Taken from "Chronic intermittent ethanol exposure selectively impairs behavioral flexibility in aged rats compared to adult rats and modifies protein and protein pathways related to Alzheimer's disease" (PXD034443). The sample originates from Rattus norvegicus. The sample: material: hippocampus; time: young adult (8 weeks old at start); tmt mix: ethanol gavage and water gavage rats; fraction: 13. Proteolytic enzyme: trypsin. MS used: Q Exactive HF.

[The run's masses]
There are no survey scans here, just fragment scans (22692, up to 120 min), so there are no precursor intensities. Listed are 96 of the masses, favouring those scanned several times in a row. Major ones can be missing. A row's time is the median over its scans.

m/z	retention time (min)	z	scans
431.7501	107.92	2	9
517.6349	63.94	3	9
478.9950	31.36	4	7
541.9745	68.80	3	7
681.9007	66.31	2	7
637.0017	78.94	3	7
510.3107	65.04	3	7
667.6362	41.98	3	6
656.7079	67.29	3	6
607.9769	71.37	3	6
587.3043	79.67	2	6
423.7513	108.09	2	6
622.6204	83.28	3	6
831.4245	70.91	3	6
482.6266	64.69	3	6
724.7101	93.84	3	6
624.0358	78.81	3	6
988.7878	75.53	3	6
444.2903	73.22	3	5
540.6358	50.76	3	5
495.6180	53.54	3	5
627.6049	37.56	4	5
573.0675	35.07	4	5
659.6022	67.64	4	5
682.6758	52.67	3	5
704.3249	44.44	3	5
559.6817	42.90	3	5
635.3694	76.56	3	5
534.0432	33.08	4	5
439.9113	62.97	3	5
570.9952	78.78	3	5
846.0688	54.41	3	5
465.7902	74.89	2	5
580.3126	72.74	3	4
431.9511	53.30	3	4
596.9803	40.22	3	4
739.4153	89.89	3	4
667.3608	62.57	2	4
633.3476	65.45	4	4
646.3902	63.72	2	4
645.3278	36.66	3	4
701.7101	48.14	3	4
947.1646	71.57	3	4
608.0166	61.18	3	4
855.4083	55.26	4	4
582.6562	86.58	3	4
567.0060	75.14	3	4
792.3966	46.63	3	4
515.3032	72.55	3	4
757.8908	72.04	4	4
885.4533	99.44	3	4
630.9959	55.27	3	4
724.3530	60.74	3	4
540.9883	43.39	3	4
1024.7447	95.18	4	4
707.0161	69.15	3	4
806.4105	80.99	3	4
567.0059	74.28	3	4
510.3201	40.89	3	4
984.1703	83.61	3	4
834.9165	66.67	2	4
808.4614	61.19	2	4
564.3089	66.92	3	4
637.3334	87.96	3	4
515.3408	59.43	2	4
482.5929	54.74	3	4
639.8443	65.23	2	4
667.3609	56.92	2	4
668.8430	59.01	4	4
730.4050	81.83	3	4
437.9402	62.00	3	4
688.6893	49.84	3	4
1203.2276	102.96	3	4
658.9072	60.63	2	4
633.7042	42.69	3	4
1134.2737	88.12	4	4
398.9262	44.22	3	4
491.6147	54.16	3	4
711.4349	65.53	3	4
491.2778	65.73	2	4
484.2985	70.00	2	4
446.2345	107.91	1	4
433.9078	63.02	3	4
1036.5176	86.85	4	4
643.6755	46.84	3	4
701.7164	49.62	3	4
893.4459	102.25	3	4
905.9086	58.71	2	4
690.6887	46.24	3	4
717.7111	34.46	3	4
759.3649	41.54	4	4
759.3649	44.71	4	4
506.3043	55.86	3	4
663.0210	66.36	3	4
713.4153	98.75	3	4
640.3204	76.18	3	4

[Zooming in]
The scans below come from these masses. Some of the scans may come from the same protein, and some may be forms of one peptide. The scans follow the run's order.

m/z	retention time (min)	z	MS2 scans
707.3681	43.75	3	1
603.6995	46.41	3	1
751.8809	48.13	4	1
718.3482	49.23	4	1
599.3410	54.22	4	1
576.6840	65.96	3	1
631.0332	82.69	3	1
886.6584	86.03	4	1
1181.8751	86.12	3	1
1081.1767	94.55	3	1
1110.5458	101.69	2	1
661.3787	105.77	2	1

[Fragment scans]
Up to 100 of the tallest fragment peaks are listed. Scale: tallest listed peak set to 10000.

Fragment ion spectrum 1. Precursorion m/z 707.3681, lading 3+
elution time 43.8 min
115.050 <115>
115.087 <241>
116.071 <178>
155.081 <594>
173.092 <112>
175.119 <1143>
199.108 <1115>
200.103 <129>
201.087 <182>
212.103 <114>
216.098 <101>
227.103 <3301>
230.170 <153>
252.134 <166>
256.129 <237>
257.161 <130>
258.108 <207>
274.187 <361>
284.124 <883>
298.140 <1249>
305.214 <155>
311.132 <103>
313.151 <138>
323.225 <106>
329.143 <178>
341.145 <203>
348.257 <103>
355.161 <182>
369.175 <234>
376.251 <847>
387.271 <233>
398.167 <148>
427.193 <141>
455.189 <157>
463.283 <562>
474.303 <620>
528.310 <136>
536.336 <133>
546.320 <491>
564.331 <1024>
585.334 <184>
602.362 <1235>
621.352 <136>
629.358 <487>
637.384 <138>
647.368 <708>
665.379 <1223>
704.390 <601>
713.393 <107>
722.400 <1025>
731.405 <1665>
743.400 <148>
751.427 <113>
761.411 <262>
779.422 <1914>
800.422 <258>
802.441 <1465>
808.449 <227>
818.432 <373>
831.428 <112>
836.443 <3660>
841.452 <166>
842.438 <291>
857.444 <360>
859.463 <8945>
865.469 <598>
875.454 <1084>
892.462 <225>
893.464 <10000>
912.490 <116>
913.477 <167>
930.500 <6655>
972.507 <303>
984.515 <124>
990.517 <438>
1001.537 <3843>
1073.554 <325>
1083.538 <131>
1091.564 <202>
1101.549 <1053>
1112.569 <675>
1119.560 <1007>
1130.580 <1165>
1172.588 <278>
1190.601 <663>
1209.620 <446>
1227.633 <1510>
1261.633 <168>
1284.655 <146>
What each peak is:
y1+	175.119
y2+	274.187
y3+	387.271
y4+	474.303
y5+	602.362
y6+	731.405
y7+	802.441
y8+	859.463
y9+	930.500
y10+	1001.537
y11+	1130.580
y12+	1227.633
y13+	1284.655
b1+	376.251
b2+	463.283
b3+	564.331
b4+	665.379
b5+	722.400
b6+	779.422
b7+	836.443
b8+	893.464
b9+	990.517
b10+	1119.560
b11+	1190.601
b12+	1261.633
y2-NH3+	257.161
y5-NH3+	585.334
y6-H2O+	713.393
y8-H2O+	841.452
y8-NH3+	842.438
y9-H2O+	912.490
y9-NH3+	913.477
y10-NH3+	984.515
y11-H2O+	1112.569
y12-H2O+	1209.620
b3-H2O+	546.320
b4-H2O+	647.368
b5-H2O+	704.390
b6-H2O+	761.411
b7-H2O+	818.432
b8-H2O+	875.454
b9-H2O+	972.507
b10-H2O+	1101.549
b11-H2O+	1172.588
a1+	348.257
a3+	536.336
a4+	637.384
a6+	751.427
a7+	808.449
a8+	865.469
a10+	1091.564
int. GG	115.050
int. GP	155.081
int. EA-CO	173.092
int. PE-CO	199.108
int. AAG	200.103
int. EA	201.087
int. GGP	212.103
int. QS	216.098
int. PE	227.103
int. EQ	258.108
int. GPE	284.124
int. PEA	298.140
int. AEQ-H2O	311.132
int. AEQ	329.143
int. GGPE	341.145
int. GPEA	355.161
int. PEAA	369.175
tag ion	305.214
Putative IDs:
1. [TMTpro]-ASTTGGGGPEAAGAEQSLVR - secure, 99%
From: Tumor suppressor 2, mitochondrial calcium regulator (Tusc2, D3Z8Q5)

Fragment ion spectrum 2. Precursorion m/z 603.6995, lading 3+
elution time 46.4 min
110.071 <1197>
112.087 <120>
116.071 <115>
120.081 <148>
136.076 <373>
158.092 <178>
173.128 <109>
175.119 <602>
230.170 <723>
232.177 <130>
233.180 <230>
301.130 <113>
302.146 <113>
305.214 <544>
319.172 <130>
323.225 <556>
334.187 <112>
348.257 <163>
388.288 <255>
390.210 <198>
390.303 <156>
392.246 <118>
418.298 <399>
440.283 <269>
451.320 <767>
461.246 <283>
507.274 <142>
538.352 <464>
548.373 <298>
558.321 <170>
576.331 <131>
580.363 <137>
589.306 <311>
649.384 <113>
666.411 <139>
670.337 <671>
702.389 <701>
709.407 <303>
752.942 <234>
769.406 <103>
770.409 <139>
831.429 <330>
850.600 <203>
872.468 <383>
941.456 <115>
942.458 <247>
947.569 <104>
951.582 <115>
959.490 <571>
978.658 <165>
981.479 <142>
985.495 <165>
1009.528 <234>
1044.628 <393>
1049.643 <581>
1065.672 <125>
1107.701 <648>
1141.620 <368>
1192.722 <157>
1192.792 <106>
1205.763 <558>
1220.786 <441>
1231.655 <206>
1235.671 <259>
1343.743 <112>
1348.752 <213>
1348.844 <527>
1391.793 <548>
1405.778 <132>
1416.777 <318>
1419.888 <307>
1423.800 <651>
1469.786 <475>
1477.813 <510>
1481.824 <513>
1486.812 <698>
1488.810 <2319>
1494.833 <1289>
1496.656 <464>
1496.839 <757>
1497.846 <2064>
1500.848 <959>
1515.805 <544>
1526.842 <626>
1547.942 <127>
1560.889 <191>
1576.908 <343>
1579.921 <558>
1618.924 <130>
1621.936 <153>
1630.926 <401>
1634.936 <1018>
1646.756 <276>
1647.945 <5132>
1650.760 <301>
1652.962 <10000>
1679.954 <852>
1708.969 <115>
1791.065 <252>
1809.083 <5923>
What each peak is:
y1+	175.119
y3+	319.172
y4+	390.210
y5+	461.246
y6+	589.306
y7+	702.389
y8+	831.429
y9+	959.490
y10+	1391.793
b1+	418.298
b2+	850.600
b3+	978.658
b4+	1107.701
b5+	1220.786
b6+	1348.844
b7+	1419.888
b9+	1547.942
y1-NH3+	158.092
y3-NH3+	302.146
y9-NH3+	942.458
b6-NH3++	666.411
a1+	390.303
a5+	1192.792
precursor+	1809.083
R-NH3 immonium	112.087
tag ion	305.214
Putative IDs:
1. [TMTpro]-LK[TMTpro]QELQAAGSR - probable, 90%
From: KN motif and ankyrin repeat domains 1 (Kank1, A0A8I6GML0)

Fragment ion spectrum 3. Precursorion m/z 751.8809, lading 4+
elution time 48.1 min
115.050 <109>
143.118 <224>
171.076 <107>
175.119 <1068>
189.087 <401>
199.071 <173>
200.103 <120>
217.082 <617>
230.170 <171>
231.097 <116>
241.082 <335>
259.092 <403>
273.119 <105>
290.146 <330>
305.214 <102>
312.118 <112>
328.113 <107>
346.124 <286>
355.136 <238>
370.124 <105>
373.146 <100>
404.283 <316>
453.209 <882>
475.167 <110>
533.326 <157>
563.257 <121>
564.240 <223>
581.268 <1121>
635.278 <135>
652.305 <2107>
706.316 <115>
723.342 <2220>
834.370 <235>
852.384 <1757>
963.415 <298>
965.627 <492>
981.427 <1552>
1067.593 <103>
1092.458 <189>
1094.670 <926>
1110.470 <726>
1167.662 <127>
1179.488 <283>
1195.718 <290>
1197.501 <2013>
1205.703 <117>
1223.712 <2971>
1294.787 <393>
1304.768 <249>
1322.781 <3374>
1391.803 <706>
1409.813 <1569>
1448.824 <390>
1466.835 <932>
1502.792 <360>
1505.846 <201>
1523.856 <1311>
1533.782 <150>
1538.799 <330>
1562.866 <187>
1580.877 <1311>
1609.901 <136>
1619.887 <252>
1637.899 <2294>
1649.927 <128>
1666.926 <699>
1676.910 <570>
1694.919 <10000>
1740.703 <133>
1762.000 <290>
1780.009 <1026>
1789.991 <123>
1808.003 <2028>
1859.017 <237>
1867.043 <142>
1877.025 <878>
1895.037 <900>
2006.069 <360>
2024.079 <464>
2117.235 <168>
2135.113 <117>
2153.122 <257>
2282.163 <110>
What each peak is:
y1+	175.119
y2+	290.146
y3+	453.209
y4+	581.268
y5+	652.305
y6+	723.342
y7+	852.384
y8+	981.427
y9+	1110.470
y10+	1197.501
b1+	404.283
b2+	533.326
b3+	965.627
b4+	1094.670
b5+	1223.712
b6+	1322.781
b7+	1409.813
b8+	1466.835
b9+	1523.856
b10+	1580.877
b11+	1637.899
b12+	1694.919
b13+	1808.003
b14+	1895.037
b15+	2024.079
b16+	2153.122
b17+	2282.163
y2-NH3+	273.119
y4-H2O+	563.257
y4-NH3+	564.240
y5-NH3+	635.278
y6-NH3+	706.316
y7-H2O+	834.370
y8-H2O+	963.415
y9-H2O+	1092.458
y10-H2O+	1179.488
b5-H2O+	1205.703
b6-H2O+	1304.768
b7-H2O+	1391.803
b8-H2O+	1448.824
b9-H2O+	1505.846
b10-H2O+	1562.866
b11-H2O+	1619.887
b12-H2O+	1676.910
b13-H2O+	1789.991
b14-H2O+	1877.025
b15-H2O+	2006.069
b16-H2O+	2135.113
a5+	1195.718
a6+	1294.787
a11+	1609.901
a12+	1666.926
a13+	1780.009
a14+	1867.043
int. GG	115.050
int. SE-CO	189.087
int. SE-H2O	199.071
int. AQ	200.103
int. SE	217.082
int. EE-CO	231.097
int. EE-H2O	241.082
int. EE	259.092
int. SEE-H2O	328.113
int. SEE	346.124
int. SEEE	475.167
tag ion	305.214
Putative IDs:
1. [TMTpro]-VEK[TMTpro]EEVSGGGGGISEEEAAQYDR - secure, 99%
From: SUMO-activating enzyme subunit 1 (Sae1, Q6AXQ0)

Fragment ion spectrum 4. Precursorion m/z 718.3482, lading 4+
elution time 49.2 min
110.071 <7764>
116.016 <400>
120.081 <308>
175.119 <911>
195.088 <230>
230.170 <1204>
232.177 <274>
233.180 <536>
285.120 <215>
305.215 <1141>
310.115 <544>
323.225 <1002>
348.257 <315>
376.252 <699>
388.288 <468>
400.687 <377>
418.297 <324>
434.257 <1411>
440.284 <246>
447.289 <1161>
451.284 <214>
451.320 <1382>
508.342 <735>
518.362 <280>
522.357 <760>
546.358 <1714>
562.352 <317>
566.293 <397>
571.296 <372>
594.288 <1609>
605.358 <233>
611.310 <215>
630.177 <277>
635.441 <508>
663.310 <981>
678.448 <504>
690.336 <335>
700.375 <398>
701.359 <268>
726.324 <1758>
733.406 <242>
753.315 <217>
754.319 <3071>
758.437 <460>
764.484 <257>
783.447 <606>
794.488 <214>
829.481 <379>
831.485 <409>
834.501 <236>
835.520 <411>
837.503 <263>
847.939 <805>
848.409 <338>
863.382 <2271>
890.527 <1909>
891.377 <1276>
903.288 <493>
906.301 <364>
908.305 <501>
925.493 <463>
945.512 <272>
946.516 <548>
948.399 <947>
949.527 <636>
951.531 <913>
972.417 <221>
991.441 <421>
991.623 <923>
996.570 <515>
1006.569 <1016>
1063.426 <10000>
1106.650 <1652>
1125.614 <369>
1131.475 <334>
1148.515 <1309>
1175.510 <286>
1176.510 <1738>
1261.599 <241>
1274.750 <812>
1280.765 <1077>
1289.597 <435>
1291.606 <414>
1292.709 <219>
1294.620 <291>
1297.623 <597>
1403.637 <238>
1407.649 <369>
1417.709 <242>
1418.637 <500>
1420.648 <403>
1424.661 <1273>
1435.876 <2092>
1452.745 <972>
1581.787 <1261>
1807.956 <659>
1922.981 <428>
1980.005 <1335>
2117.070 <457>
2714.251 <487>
What each peak is:
y1+	451.320
y2+	522.357
y3+	635.441
y4+	764.484
y5+	835.520
y6+	991.623
y7+	1106.650
y9+	1292.709
y10+	1452.745
y11+	1581.787
y12++	847.939
y13+	1807.956
y14+	1922.981
y15+	1980.005
y16+	2117.070
b1+	434.257
b2+	594.288
b3+	754.319
b4+	891.377
b5+	948.399
b6+	1063.426
b7+	1176.510
b8+	1289.597
b9+	1418.637
a2+	566.293
a3+	726.324
a4+	863.382
a7+	1148.515
a8+	1261.599
int. HG	195.088
int. HGD	310.115
H immonium	110.071
tag ion	305.215
Putative IDs:
1. [TMTpro]-EC[Carbamidomethyl]C[Carbamidomethyl]HGDLLEC[Carbamidomethyl]ADDRAELAK[TMTpro] - secure, 99%
From: Albumin (Alb, P02770)

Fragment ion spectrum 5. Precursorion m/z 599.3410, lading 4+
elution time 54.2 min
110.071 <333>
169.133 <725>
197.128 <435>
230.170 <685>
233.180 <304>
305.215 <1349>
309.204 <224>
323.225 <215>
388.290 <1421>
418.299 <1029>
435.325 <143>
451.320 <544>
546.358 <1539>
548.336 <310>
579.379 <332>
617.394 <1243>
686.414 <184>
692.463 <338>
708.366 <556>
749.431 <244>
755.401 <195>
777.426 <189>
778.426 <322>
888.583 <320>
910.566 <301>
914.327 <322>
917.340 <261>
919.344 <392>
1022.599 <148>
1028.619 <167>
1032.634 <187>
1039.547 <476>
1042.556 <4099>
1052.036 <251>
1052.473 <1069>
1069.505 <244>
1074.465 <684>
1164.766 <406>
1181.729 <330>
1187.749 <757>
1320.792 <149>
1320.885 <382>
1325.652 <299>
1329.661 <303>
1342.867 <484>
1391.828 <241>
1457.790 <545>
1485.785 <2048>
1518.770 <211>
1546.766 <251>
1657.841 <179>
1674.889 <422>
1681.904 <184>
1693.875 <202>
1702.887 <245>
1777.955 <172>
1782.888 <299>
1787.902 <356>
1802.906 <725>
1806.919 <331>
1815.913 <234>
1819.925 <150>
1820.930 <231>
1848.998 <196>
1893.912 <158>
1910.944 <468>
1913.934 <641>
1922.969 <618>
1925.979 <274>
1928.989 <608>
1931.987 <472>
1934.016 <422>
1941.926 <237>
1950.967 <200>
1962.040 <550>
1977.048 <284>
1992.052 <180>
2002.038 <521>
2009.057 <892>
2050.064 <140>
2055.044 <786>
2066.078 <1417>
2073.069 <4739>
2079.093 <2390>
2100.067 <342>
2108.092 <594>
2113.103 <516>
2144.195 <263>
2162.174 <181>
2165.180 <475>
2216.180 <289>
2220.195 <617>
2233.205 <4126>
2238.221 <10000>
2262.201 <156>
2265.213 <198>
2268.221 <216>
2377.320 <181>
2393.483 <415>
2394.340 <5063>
What each peak is:
y1+	451.320
y2+	579.379
y3+	692.463
y5+	888.583
y6+	1320.885
y9+	1777.955
y10+	1848.998
y11+	1977.048
b1+	418.299
b2+	546.358
b3+	617.394
b4+	777.426
b6+	1074.465
b9+	1702.887
a4+	749.431
a9+	1674.889
precursor+	2394.340
tag ion	305.215
Putative IDs:
1. [TMTpro]-LQAC[Carbamidomethyl]C[Carbamidomethyl]DK[TMTpro]PVLQK[TMTpro] with a sodium ion in place of a proton (+21.982 Da) (unlocalised) - uncertain, 40%
From: Albumin (Alb, P02770), if the peptide is right

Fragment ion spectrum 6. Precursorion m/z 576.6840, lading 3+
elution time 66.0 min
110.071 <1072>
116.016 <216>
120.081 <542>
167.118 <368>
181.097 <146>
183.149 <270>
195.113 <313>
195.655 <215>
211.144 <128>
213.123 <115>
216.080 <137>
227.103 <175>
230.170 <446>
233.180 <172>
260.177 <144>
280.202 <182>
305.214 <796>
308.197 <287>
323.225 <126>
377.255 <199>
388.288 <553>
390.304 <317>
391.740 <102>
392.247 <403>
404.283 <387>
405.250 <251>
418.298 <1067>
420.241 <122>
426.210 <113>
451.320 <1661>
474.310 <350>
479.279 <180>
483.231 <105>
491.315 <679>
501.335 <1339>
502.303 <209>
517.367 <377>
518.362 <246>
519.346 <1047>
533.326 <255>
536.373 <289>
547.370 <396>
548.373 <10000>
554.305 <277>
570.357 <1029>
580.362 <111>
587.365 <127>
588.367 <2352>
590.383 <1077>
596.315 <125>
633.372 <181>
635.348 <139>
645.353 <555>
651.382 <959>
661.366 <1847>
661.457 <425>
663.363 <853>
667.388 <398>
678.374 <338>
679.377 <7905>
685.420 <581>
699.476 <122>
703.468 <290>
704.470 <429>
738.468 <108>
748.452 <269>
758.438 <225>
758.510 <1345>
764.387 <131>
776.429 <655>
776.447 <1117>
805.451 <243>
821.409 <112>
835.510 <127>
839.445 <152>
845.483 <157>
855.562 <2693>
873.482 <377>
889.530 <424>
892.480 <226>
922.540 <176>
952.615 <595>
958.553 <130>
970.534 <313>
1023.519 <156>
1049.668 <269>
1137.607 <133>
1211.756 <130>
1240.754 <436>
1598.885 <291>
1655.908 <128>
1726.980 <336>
What each peak is:
y1+	451.320
y2+	548.373
y3+	661.457
y4+	758.510
y5+	855.562
y6+	952.615
y7+	1049.668
b1+	418.298
b2+	519.346
b3+	679.377
b4+	776.429
b5+	873.482
b6+	970.534
b2-H2O+	501.335
b3-H2O+	661.366
a1+	390.304
a3+	651.382
a5+	845.483
int. PP-CO	167.118
int. PI-CO	183.149
int. PP	195.113
int. PI	211.144
int. PPI	308.197
int. PPPI	405.250
int. PPPPI	502.303
tag ion	305.214
Putative IDs:
1. [TMTpro]-ITC[Carbamidomethyl]PPPPIPK[TMTpro] - secure, 99%
From: Beta-2-glycoprotein 1 (Apoh, A6HK92)

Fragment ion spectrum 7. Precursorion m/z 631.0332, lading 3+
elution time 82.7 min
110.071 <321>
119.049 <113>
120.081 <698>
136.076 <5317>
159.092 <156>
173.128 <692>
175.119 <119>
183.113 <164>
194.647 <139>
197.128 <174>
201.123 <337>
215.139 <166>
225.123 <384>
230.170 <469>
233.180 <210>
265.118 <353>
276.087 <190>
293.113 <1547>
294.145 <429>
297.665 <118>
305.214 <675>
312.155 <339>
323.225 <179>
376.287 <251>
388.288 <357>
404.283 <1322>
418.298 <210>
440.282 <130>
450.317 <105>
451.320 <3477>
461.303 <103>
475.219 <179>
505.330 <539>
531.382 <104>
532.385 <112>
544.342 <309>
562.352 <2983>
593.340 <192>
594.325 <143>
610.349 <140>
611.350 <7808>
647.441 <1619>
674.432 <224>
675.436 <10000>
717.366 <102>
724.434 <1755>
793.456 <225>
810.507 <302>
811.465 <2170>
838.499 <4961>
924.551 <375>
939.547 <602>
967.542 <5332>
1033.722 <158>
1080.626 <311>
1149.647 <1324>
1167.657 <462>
What each peak is:
y1+	451.320
y2+	611.350
y3+	724.434
y4+	811.465
y5+	924.551
b1+	404.283
b2+	505.330
b3+	562.352
b4+	675.436
b5+	838.499
b6+	967.542
b7+	1080.626
b8+	1167.657
y2-H2O+	593.340
y2-NH3+	594.325
y2-NH3++	297.665
y4-H2O+	793.456
b3-H2O+	544.342
b8-H2O+	1149.647
a1+	376.287
a4+	647.441
a5+	810.507
a6+	939.547
int. LS-CO	173.128
int. LS-H2O	183.113
int. LS	201.123
int. YE-CO	265.118
int. YE	293.113
Y immonium	136.076
tag ion	305.214
Putative IDs:
1. [TMTpro]-VTGIYELSLC[Carbamidomethyl]K[TMTpro] - secure, 99%
From: Kinesin-like protein KIF1B (Kif1b, O88658)

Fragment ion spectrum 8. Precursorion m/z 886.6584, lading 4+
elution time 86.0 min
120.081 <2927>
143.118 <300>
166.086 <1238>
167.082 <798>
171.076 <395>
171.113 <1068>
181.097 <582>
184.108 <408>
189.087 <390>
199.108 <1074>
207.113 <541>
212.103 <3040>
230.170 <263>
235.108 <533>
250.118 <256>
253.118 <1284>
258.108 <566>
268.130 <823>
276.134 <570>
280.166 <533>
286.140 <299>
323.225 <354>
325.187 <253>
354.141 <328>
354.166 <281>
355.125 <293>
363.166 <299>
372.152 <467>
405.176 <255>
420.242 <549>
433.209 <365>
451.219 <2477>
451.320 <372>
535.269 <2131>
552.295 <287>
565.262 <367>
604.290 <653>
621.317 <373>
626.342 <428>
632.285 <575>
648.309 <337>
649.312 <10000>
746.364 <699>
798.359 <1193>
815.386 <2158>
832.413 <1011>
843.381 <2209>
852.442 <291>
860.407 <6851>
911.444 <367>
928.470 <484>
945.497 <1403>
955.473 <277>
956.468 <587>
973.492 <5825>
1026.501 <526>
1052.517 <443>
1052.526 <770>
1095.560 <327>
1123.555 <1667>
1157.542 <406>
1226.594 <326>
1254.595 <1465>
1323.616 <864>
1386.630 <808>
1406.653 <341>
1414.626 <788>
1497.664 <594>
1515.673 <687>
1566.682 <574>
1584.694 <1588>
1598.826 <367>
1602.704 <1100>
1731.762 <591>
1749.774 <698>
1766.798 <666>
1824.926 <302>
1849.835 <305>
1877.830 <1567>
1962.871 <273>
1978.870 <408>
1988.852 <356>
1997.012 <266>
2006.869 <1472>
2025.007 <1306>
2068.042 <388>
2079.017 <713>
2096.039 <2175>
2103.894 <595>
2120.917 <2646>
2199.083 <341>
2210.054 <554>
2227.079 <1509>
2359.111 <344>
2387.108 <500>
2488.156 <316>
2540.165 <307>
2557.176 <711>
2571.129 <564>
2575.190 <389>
What each peak is:
y1+	166.086
y2+	253.118
y3+	354.166
y4+	451.219
y5+	565.262
y22+	2571.129
b1+	420.242
b2+	535.269
b3+	649.312
b4+	746.364
b5+	860.407
b6+	973.492
b11+	1598.826
b13+	1824.926
b15+	2025.007
b16+	2096.039
b17+	2227.079
b18+	2387.108
b19+	2488.156
b20+	2575.190
y2-H2O+	235.108
y4-H2O+	433.209
b3-NH3+	632.285
b5-NH3+	843.381
b6-H2O+	955.473
b6-NH3+	956.468
b7-H2O+	1052.526
b16-NH3+	2079.017
b17-NH3+	2210.054
b20-H2O+	2557.176
a3+	621.317
a5+	832.413
a6+	945.497
a15+	1997.012
a16+	2068.042
a17+	2199.083
a18+	2359.111
int. TS-H2O	171.076
int. PT-CO	171.113
int. PT-H2O	181.097
int. NP-CO	184.108
int. TS	189.087
int. PT	199.108
int. NP	212.103
int. QE	258.108
int. PTS-H2O	268.130
int. FQ	276.134
int. PTS	286.140
int. PNL	325.187
int. QEN-H2O	354.141
int. SFQ	363.166
int. QEN	372.152
int. FQE	405.176
int. PPFQR	626.342
F immonium	120.081
Putative IDs:
1. [TMTpro]-DDNPNLPPFQRPEAEAMC[Carbamidomethyl]TSFQENPTSF - secure, 99%
From: Albumin (Alb, P02770)

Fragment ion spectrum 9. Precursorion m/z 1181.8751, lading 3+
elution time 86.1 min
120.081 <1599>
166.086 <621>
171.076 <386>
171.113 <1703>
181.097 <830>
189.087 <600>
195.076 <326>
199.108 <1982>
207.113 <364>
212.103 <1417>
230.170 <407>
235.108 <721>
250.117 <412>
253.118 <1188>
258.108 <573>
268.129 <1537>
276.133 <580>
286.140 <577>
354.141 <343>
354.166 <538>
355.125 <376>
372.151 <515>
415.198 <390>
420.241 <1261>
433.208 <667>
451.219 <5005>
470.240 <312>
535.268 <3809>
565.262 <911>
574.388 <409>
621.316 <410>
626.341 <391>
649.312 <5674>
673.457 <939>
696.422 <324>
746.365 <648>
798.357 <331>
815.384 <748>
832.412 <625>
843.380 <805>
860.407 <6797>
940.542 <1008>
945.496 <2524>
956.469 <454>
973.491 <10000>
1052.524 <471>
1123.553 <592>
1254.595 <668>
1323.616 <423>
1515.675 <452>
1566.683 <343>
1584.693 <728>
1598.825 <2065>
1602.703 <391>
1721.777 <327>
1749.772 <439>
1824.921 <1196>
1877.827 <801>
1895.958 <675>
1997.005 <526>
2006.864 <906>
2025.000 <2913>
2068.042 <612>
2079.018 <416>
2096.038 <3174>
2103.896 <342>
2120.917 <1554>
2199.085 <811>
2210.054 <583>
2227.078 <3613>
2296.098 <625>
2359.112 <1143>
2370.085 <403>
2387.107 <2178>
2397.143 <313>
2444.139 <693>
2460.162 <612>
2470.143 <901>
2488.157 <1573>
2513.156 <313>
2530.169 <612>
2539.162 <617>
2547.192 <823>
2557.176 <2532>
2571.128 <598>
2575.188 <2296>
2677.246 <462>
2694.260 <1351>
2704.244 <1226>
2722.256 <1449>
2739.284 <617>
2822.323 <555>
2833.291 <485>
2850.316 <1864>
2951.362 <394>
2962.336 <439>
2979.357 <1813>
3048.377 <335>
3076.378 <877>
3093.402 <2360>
The same neutral mass as scan 8, at another charge and at about the same time. The peaks in common include that scan's b19+, b20+, y1+, y2+, y3+, y4+, y5+ and y22+.
What each peak is:
y1+	166.086
y2+	253.118
y3+	354.166
y4+	451.219
y5+	565.262
y22+	2571.128
b1+	420.241
b2+	535.268
b3+	649.312
b4+	746.365
b5+	860.407
b6+	973.491
b11+	1598.825
b13+	1824.921
b14+	1895.958
b15+	2025.000
b16+	2096.038
b17+	2227.078
b18+	2387.107
b19+	2488.157
b20+	2575.188
b21+	2722.256
b22+	2850.316
b23+	2979.357
b24+	3093.402
y2-H2O+	235.108
y4-H2O+	433.208
b5-NH3+	843.380
b6-NH3+	956.469
b7-H2O+	1052.524
b16-NH3+	2079.018
b17-NH3+	2210.054
b18-NH3+	2370.085
b19-H2O+	2470.143
b20-H2O+	2557.176
b21-H2O+	2704.244
b22-NH3+	2833.291
b23-NH3+	2962.336
b24-NH3+	3076.378
a3+	621.316
a5+	832.412
a6+	945.496
a15+	1997.005
a16+	2068.042
a17+	2199.085
a18+	2359.112
a19+	2460.162
a20+	2547.192
a21+	2694.260
a22+	2822.323
a23+	2951.362
int. TS-H2O	171.076
int. PT-CO	171.113
int. PT-H2O	181.097
int. TS	189.087
int. PT	199.108
int. NP	212.103
int. QE	258.108
int. PTS-H2O	268.129
int. FQ	276.133
int. PTS	286.140
int. QEN-H2O	354.141
int. QEN	372.151
int. PPFQ	470.240
int. PPFQR	626.341
F immonium	120.081
Putative IDs:
1. [TMTpro]-DDNPNLPPFQRPEAEAMC[Carbamidomethyl]TSFQENPTSF - secure, 99%
From: Albumin (Alb, P02770)

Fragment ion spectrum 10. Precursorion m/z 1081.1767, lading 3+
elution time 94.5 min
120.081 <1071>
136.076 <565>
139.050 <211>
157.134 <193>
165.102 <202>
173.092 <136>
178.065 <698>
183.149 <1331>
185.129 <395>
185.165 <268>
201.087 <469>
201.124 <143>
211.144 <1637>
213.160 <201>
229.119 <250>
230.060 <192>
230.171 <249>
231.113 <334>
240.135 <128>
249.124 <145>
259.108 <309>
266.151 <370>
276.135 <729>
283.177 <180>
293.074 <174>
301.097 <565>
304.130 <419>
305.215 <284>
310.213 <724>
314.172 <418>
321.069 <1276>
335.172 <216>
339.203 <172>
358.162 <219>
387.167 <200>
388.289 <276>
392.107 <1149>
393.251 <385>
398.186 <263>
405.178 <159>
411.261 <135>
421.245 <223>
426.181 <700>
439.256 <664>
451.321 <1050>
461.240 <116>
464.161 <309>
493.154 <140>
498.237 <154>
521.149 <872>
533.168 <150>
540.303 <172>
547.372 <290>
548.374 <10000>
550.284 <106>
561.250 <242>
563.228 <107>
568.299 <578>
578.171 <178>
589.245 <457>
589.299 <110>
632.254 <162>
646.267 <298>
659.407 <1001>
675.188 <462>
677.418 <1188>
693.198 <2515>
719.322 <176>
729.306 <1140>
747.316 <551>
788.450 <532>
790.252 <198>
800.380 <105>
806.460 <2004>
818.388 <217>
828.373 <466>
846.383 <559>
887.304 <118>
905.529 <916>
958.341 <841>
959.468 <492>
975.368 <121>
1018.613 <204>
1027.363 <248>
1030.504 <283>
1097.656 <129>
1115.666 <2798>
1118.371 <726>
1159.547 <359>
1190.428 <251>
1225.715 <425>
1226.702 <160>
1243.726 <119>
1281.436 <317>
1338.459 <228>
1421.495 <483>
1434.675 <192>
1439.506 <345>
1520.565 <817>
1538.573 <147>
What each peak is:
y1+	451.321
y2+	548.374
y3+	677.418
y4+	806.460
y5+	905.529
y6+	1018.613
y7+	1115.666
y8+	1243.726
b2+	321.069
b3+	392.107
b4+	521.149
b5+	578.171
b6+	693.198
b7+	790.252
b8+	887.304
b9+	958.341
b10+	1118.371
b11+	1281.436
b12+	1338.459
b13+	1439.506
b14+	1538.573
y3-H2O+	659.407
y4-H2O+	788.450
y7-H2O+	1097.656
y8-H2O+	1225.715
y8-NH3+	1226.702
b6-H2O+	675.188
b13-H2O+	1421.495
b14-H2O+	1520.565
a2+	293.074
a4+	493.154
int. LA-CO	157.134
int. AE-CO	173.092
int. PL-CO	183.149
int. LA	185.129
int. VL-CO	185.165
int. AE	201.087
int. TV	201.124
int. PL	211.144
int. VL	213.160
int. VE	229.119
int. PPA	266.151
int. FQ	276.135
int. PLV	310.213
int. LAE	314.172
int. QPL	339.203
int. VEE	358.162
int. EFQ-H2O	387.167
int. EFQ	405.178
int. PPAC[Carbamidomethyl]	426.181
int. PLVE	439.256
int. LAEF	461.240
int. PLVEE	568.299
int. PPAC[Carbamidomethyl]Y	589.245
int. PPAC[Carbamidomethyl]YG	646.267
F immonium	120.081
Y immonium	136.076
tag ion	305.215
Putative IDs:
1. C[Carbamidomethyl]C[Carbamidomethyl]AEGDPPAC[Carbamidomethyl]YGTVLAEFQPLVEEPK[TMTpro] - secure, 99%
From: Albumin (Alb, P02770)

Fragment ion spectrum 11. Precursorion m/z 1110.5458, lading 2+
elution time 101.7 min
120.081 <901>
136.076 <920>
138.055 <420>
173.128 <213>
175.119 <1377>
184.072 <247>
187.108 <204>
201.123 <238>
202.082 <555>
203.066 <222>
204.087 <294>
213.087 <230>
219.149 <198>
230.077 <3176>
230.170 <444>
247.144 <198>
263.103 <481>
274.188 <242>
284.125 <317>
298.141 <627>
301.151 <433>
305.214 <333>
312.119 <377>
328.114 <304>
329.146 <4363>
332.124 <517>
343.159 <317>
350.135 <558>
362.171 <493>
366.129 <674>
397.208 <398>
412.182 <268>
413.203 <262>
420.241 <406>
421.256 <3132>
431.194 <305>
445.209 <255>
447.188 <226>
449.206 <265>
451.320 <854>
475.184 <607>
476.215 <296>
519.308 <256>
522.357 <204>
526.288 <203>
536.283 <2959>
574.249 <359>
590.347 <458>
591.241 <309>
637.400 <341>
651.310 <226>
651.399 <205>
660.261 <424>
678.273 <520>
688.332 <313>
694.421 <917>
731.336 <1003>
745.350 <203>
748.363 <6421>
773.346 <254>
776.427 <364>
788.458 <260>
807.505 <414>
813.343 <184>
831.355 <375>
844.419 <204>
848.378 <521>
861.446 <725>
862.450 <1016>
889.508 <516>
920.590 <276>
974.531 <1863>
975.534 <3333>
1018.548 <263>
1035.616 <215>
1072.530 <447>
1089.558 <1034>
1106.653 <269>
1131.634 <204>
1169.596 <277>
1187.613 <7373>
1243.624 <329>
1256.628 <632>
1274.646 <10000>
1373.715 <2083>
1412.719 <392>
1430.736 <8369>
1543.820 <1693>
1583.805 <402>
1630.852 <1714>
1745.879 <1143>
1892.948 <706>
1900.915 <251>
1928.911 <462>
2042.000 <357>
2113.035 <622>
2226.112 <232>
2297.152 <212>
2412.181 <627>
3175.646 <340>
What each peak is:
y1+	175.119
y2+	274.188
y3+	421.256
y4+	536.283
y5+	651.310
y6+	748.363
y7+	861.446
y8+	974.531
y9+	1089.558
b2+	230.077
b3+	329.146
b4+	476.215
b5+	591.241
b6+	678.273
b8+	848.378
y6-NH3+	731.336
y7-NH3+	844.419
y9-NH3+	1072.530
y13-NH3+	1412.719
b3-NH3+	312.119
b6-H2O+	660.261
b7-H2O+	773.346
b8-NH3+	831.355
a2+	202.082
a3+	301.151
int. PDD	328.114
int. FDS-H2O	332.124
int. FDS	350.135
int. DVF	362.171
int. SPDL	413.203
int. VFDS	449.206
int. PDDF	475.184
int. PDDFV	574.249
F immonium	120.081
Putative IDs:
1. NDVFDSLGVSPDLLPDDFVR - secure, 99%
From: SUMO-activating enzyme subunit 1 (Sae1, Q6AXQ0)

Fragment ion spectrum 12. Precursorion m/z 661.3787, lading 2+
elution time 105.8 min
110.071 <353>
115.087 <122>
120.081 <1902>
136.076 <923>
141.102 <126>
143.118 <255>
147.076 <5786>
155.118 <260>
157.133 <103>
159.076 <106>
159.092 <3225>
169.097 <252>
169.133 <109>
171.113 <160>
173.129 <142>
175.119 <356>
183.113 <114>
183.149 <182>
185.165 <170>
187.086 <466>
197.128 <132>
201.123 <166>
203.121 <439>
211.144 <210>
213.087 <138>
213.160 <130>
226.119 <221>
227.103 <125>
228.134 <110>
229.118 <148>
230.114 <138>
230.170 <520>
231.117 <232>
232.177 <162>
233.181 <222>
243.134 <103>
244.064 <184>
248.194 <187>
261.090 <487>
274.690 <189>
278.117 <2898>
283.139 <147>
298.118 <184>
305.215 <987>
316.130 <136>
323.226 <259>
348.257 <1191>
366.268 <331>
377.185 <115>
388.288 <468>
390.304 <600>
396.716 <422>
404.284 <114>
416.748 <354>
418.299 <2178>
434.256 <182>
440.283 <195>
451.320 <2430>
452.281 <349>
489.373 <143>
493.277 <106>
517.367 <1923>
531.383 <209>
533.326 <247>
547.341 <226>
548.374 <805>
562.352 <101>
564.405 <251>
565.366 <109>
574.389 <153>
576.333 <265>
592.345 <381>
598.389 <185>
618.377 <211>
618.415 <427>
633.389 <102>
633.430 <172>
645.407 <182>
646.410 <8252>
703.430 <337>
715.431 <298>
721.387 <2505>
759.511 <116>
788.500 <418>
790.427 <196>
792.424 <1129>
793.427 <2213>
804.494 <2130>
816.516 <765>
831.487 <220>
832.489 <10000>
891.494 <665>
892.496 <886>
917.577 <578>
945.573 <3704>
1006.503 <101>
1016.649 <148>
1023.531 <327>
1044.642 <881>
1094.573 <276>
What each peak is:
y1+	147.076
y2+	278.117
y3+	377.185
b1+	418.299
b2+	517.367
b3+	646.410
b4+	832.489
b5+	945.573
b6+	1044.642
y2-NH3+	261.090
a1+	390.304
a2+	489.373
a3+	618.415
a4+	804.494
a5+	917.577
a6+	1016.649
int. IV-CO	185.165
int. VE-CO	201.123
int. VM-CO	203.121
int. IV	213.160
int. VE	229.118
int. VM	231.117
int. EW-H2O	298.118
int. EW	316.130
W immonium	159.092
tag ion	305.215
Putative IDs:
1. [TMTpro]-LVEWIVMQ - secure, 99%
From: Transgelin (Tagln, P31232)

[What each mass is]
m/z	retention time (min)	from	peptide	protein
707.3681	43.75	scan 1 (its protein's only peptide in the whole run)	[TMTpro]-ASTTGGGGPEAAGAEQSLVR	Tusc2 (rests on one peptide)
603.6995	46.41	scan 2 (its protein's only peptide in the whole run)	[TMTpro]-LK[TMTpro]QELQAAGSR	Kank1 (rests on one peptide)
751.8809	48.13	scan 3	[TMTpro]-VEK[TMTpro]EEVSGGGGGISEEEAAQYDR	Sae1
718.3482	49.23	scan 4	[TMTpro]-EC[Carbamidomethyl]C[Carbamidomethyl]HGDLLEC[Carbamidomethyl]ADDRAELAK[TMTpro]	Alb
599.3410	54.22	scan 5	[TMTpro]-LQAC[Carbamidomethyl]C[Carbamidomethyl]DK[TMTpro]PVLQK[TMTpro] with a sodium ion in place of a proton (+21.982 Da); the site is not settled (only a guess)	Alb, if the peptide is right
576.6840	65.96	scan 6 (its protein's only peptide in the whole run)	[TMTpro]-ITC[Carbamidomethyl]PPPPIPK[TMTpro]	Apoh (rests on one peptide)
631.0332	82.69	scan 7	[TMTpro]-VTGIYELSLC[Carbamidomethyl]K[TMTpro]	Kif1b
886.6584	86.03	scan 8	[TMTpro]-DDNPNLPPFQRPEAEAMC[Carbamidomethyl]TSFQENPTSF	Alb
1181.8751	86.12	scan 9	[TMTpro]-DDNPNLPPFQRPEAEAMC[Carbamidomethyl]TSFQENPTSF	Alb
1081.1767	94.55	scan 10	C[Carbamidomethyl]C[Carbamidomethyl]AEGDPPAC[Carbamidomethyl]YGTVLAEFQPLVEEPK[TMTpro]	Alb
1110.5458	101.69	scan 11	NDVFDSLGVSPDLLPDDFVR	Sae1
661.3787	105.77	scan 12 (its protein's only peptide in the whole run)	[TMTpro]-LVEWIVMQ	Tagln (rests on one peptide)

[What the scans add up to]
- Scans 3 and 11: 2 peptides of SUMO-activating enzyme subunit 1 (Sae1, Q6AXQ0). These scans cover residues 2-24 and 277-296 of its 349 residues.
- Scans 4, 8, 9 and 10: 3 peptides of Albumin (Alb, P02770). These scans cover residues 131-158, 268-286 and 384-409 of its 608 residues. Scan 5 may belong here too.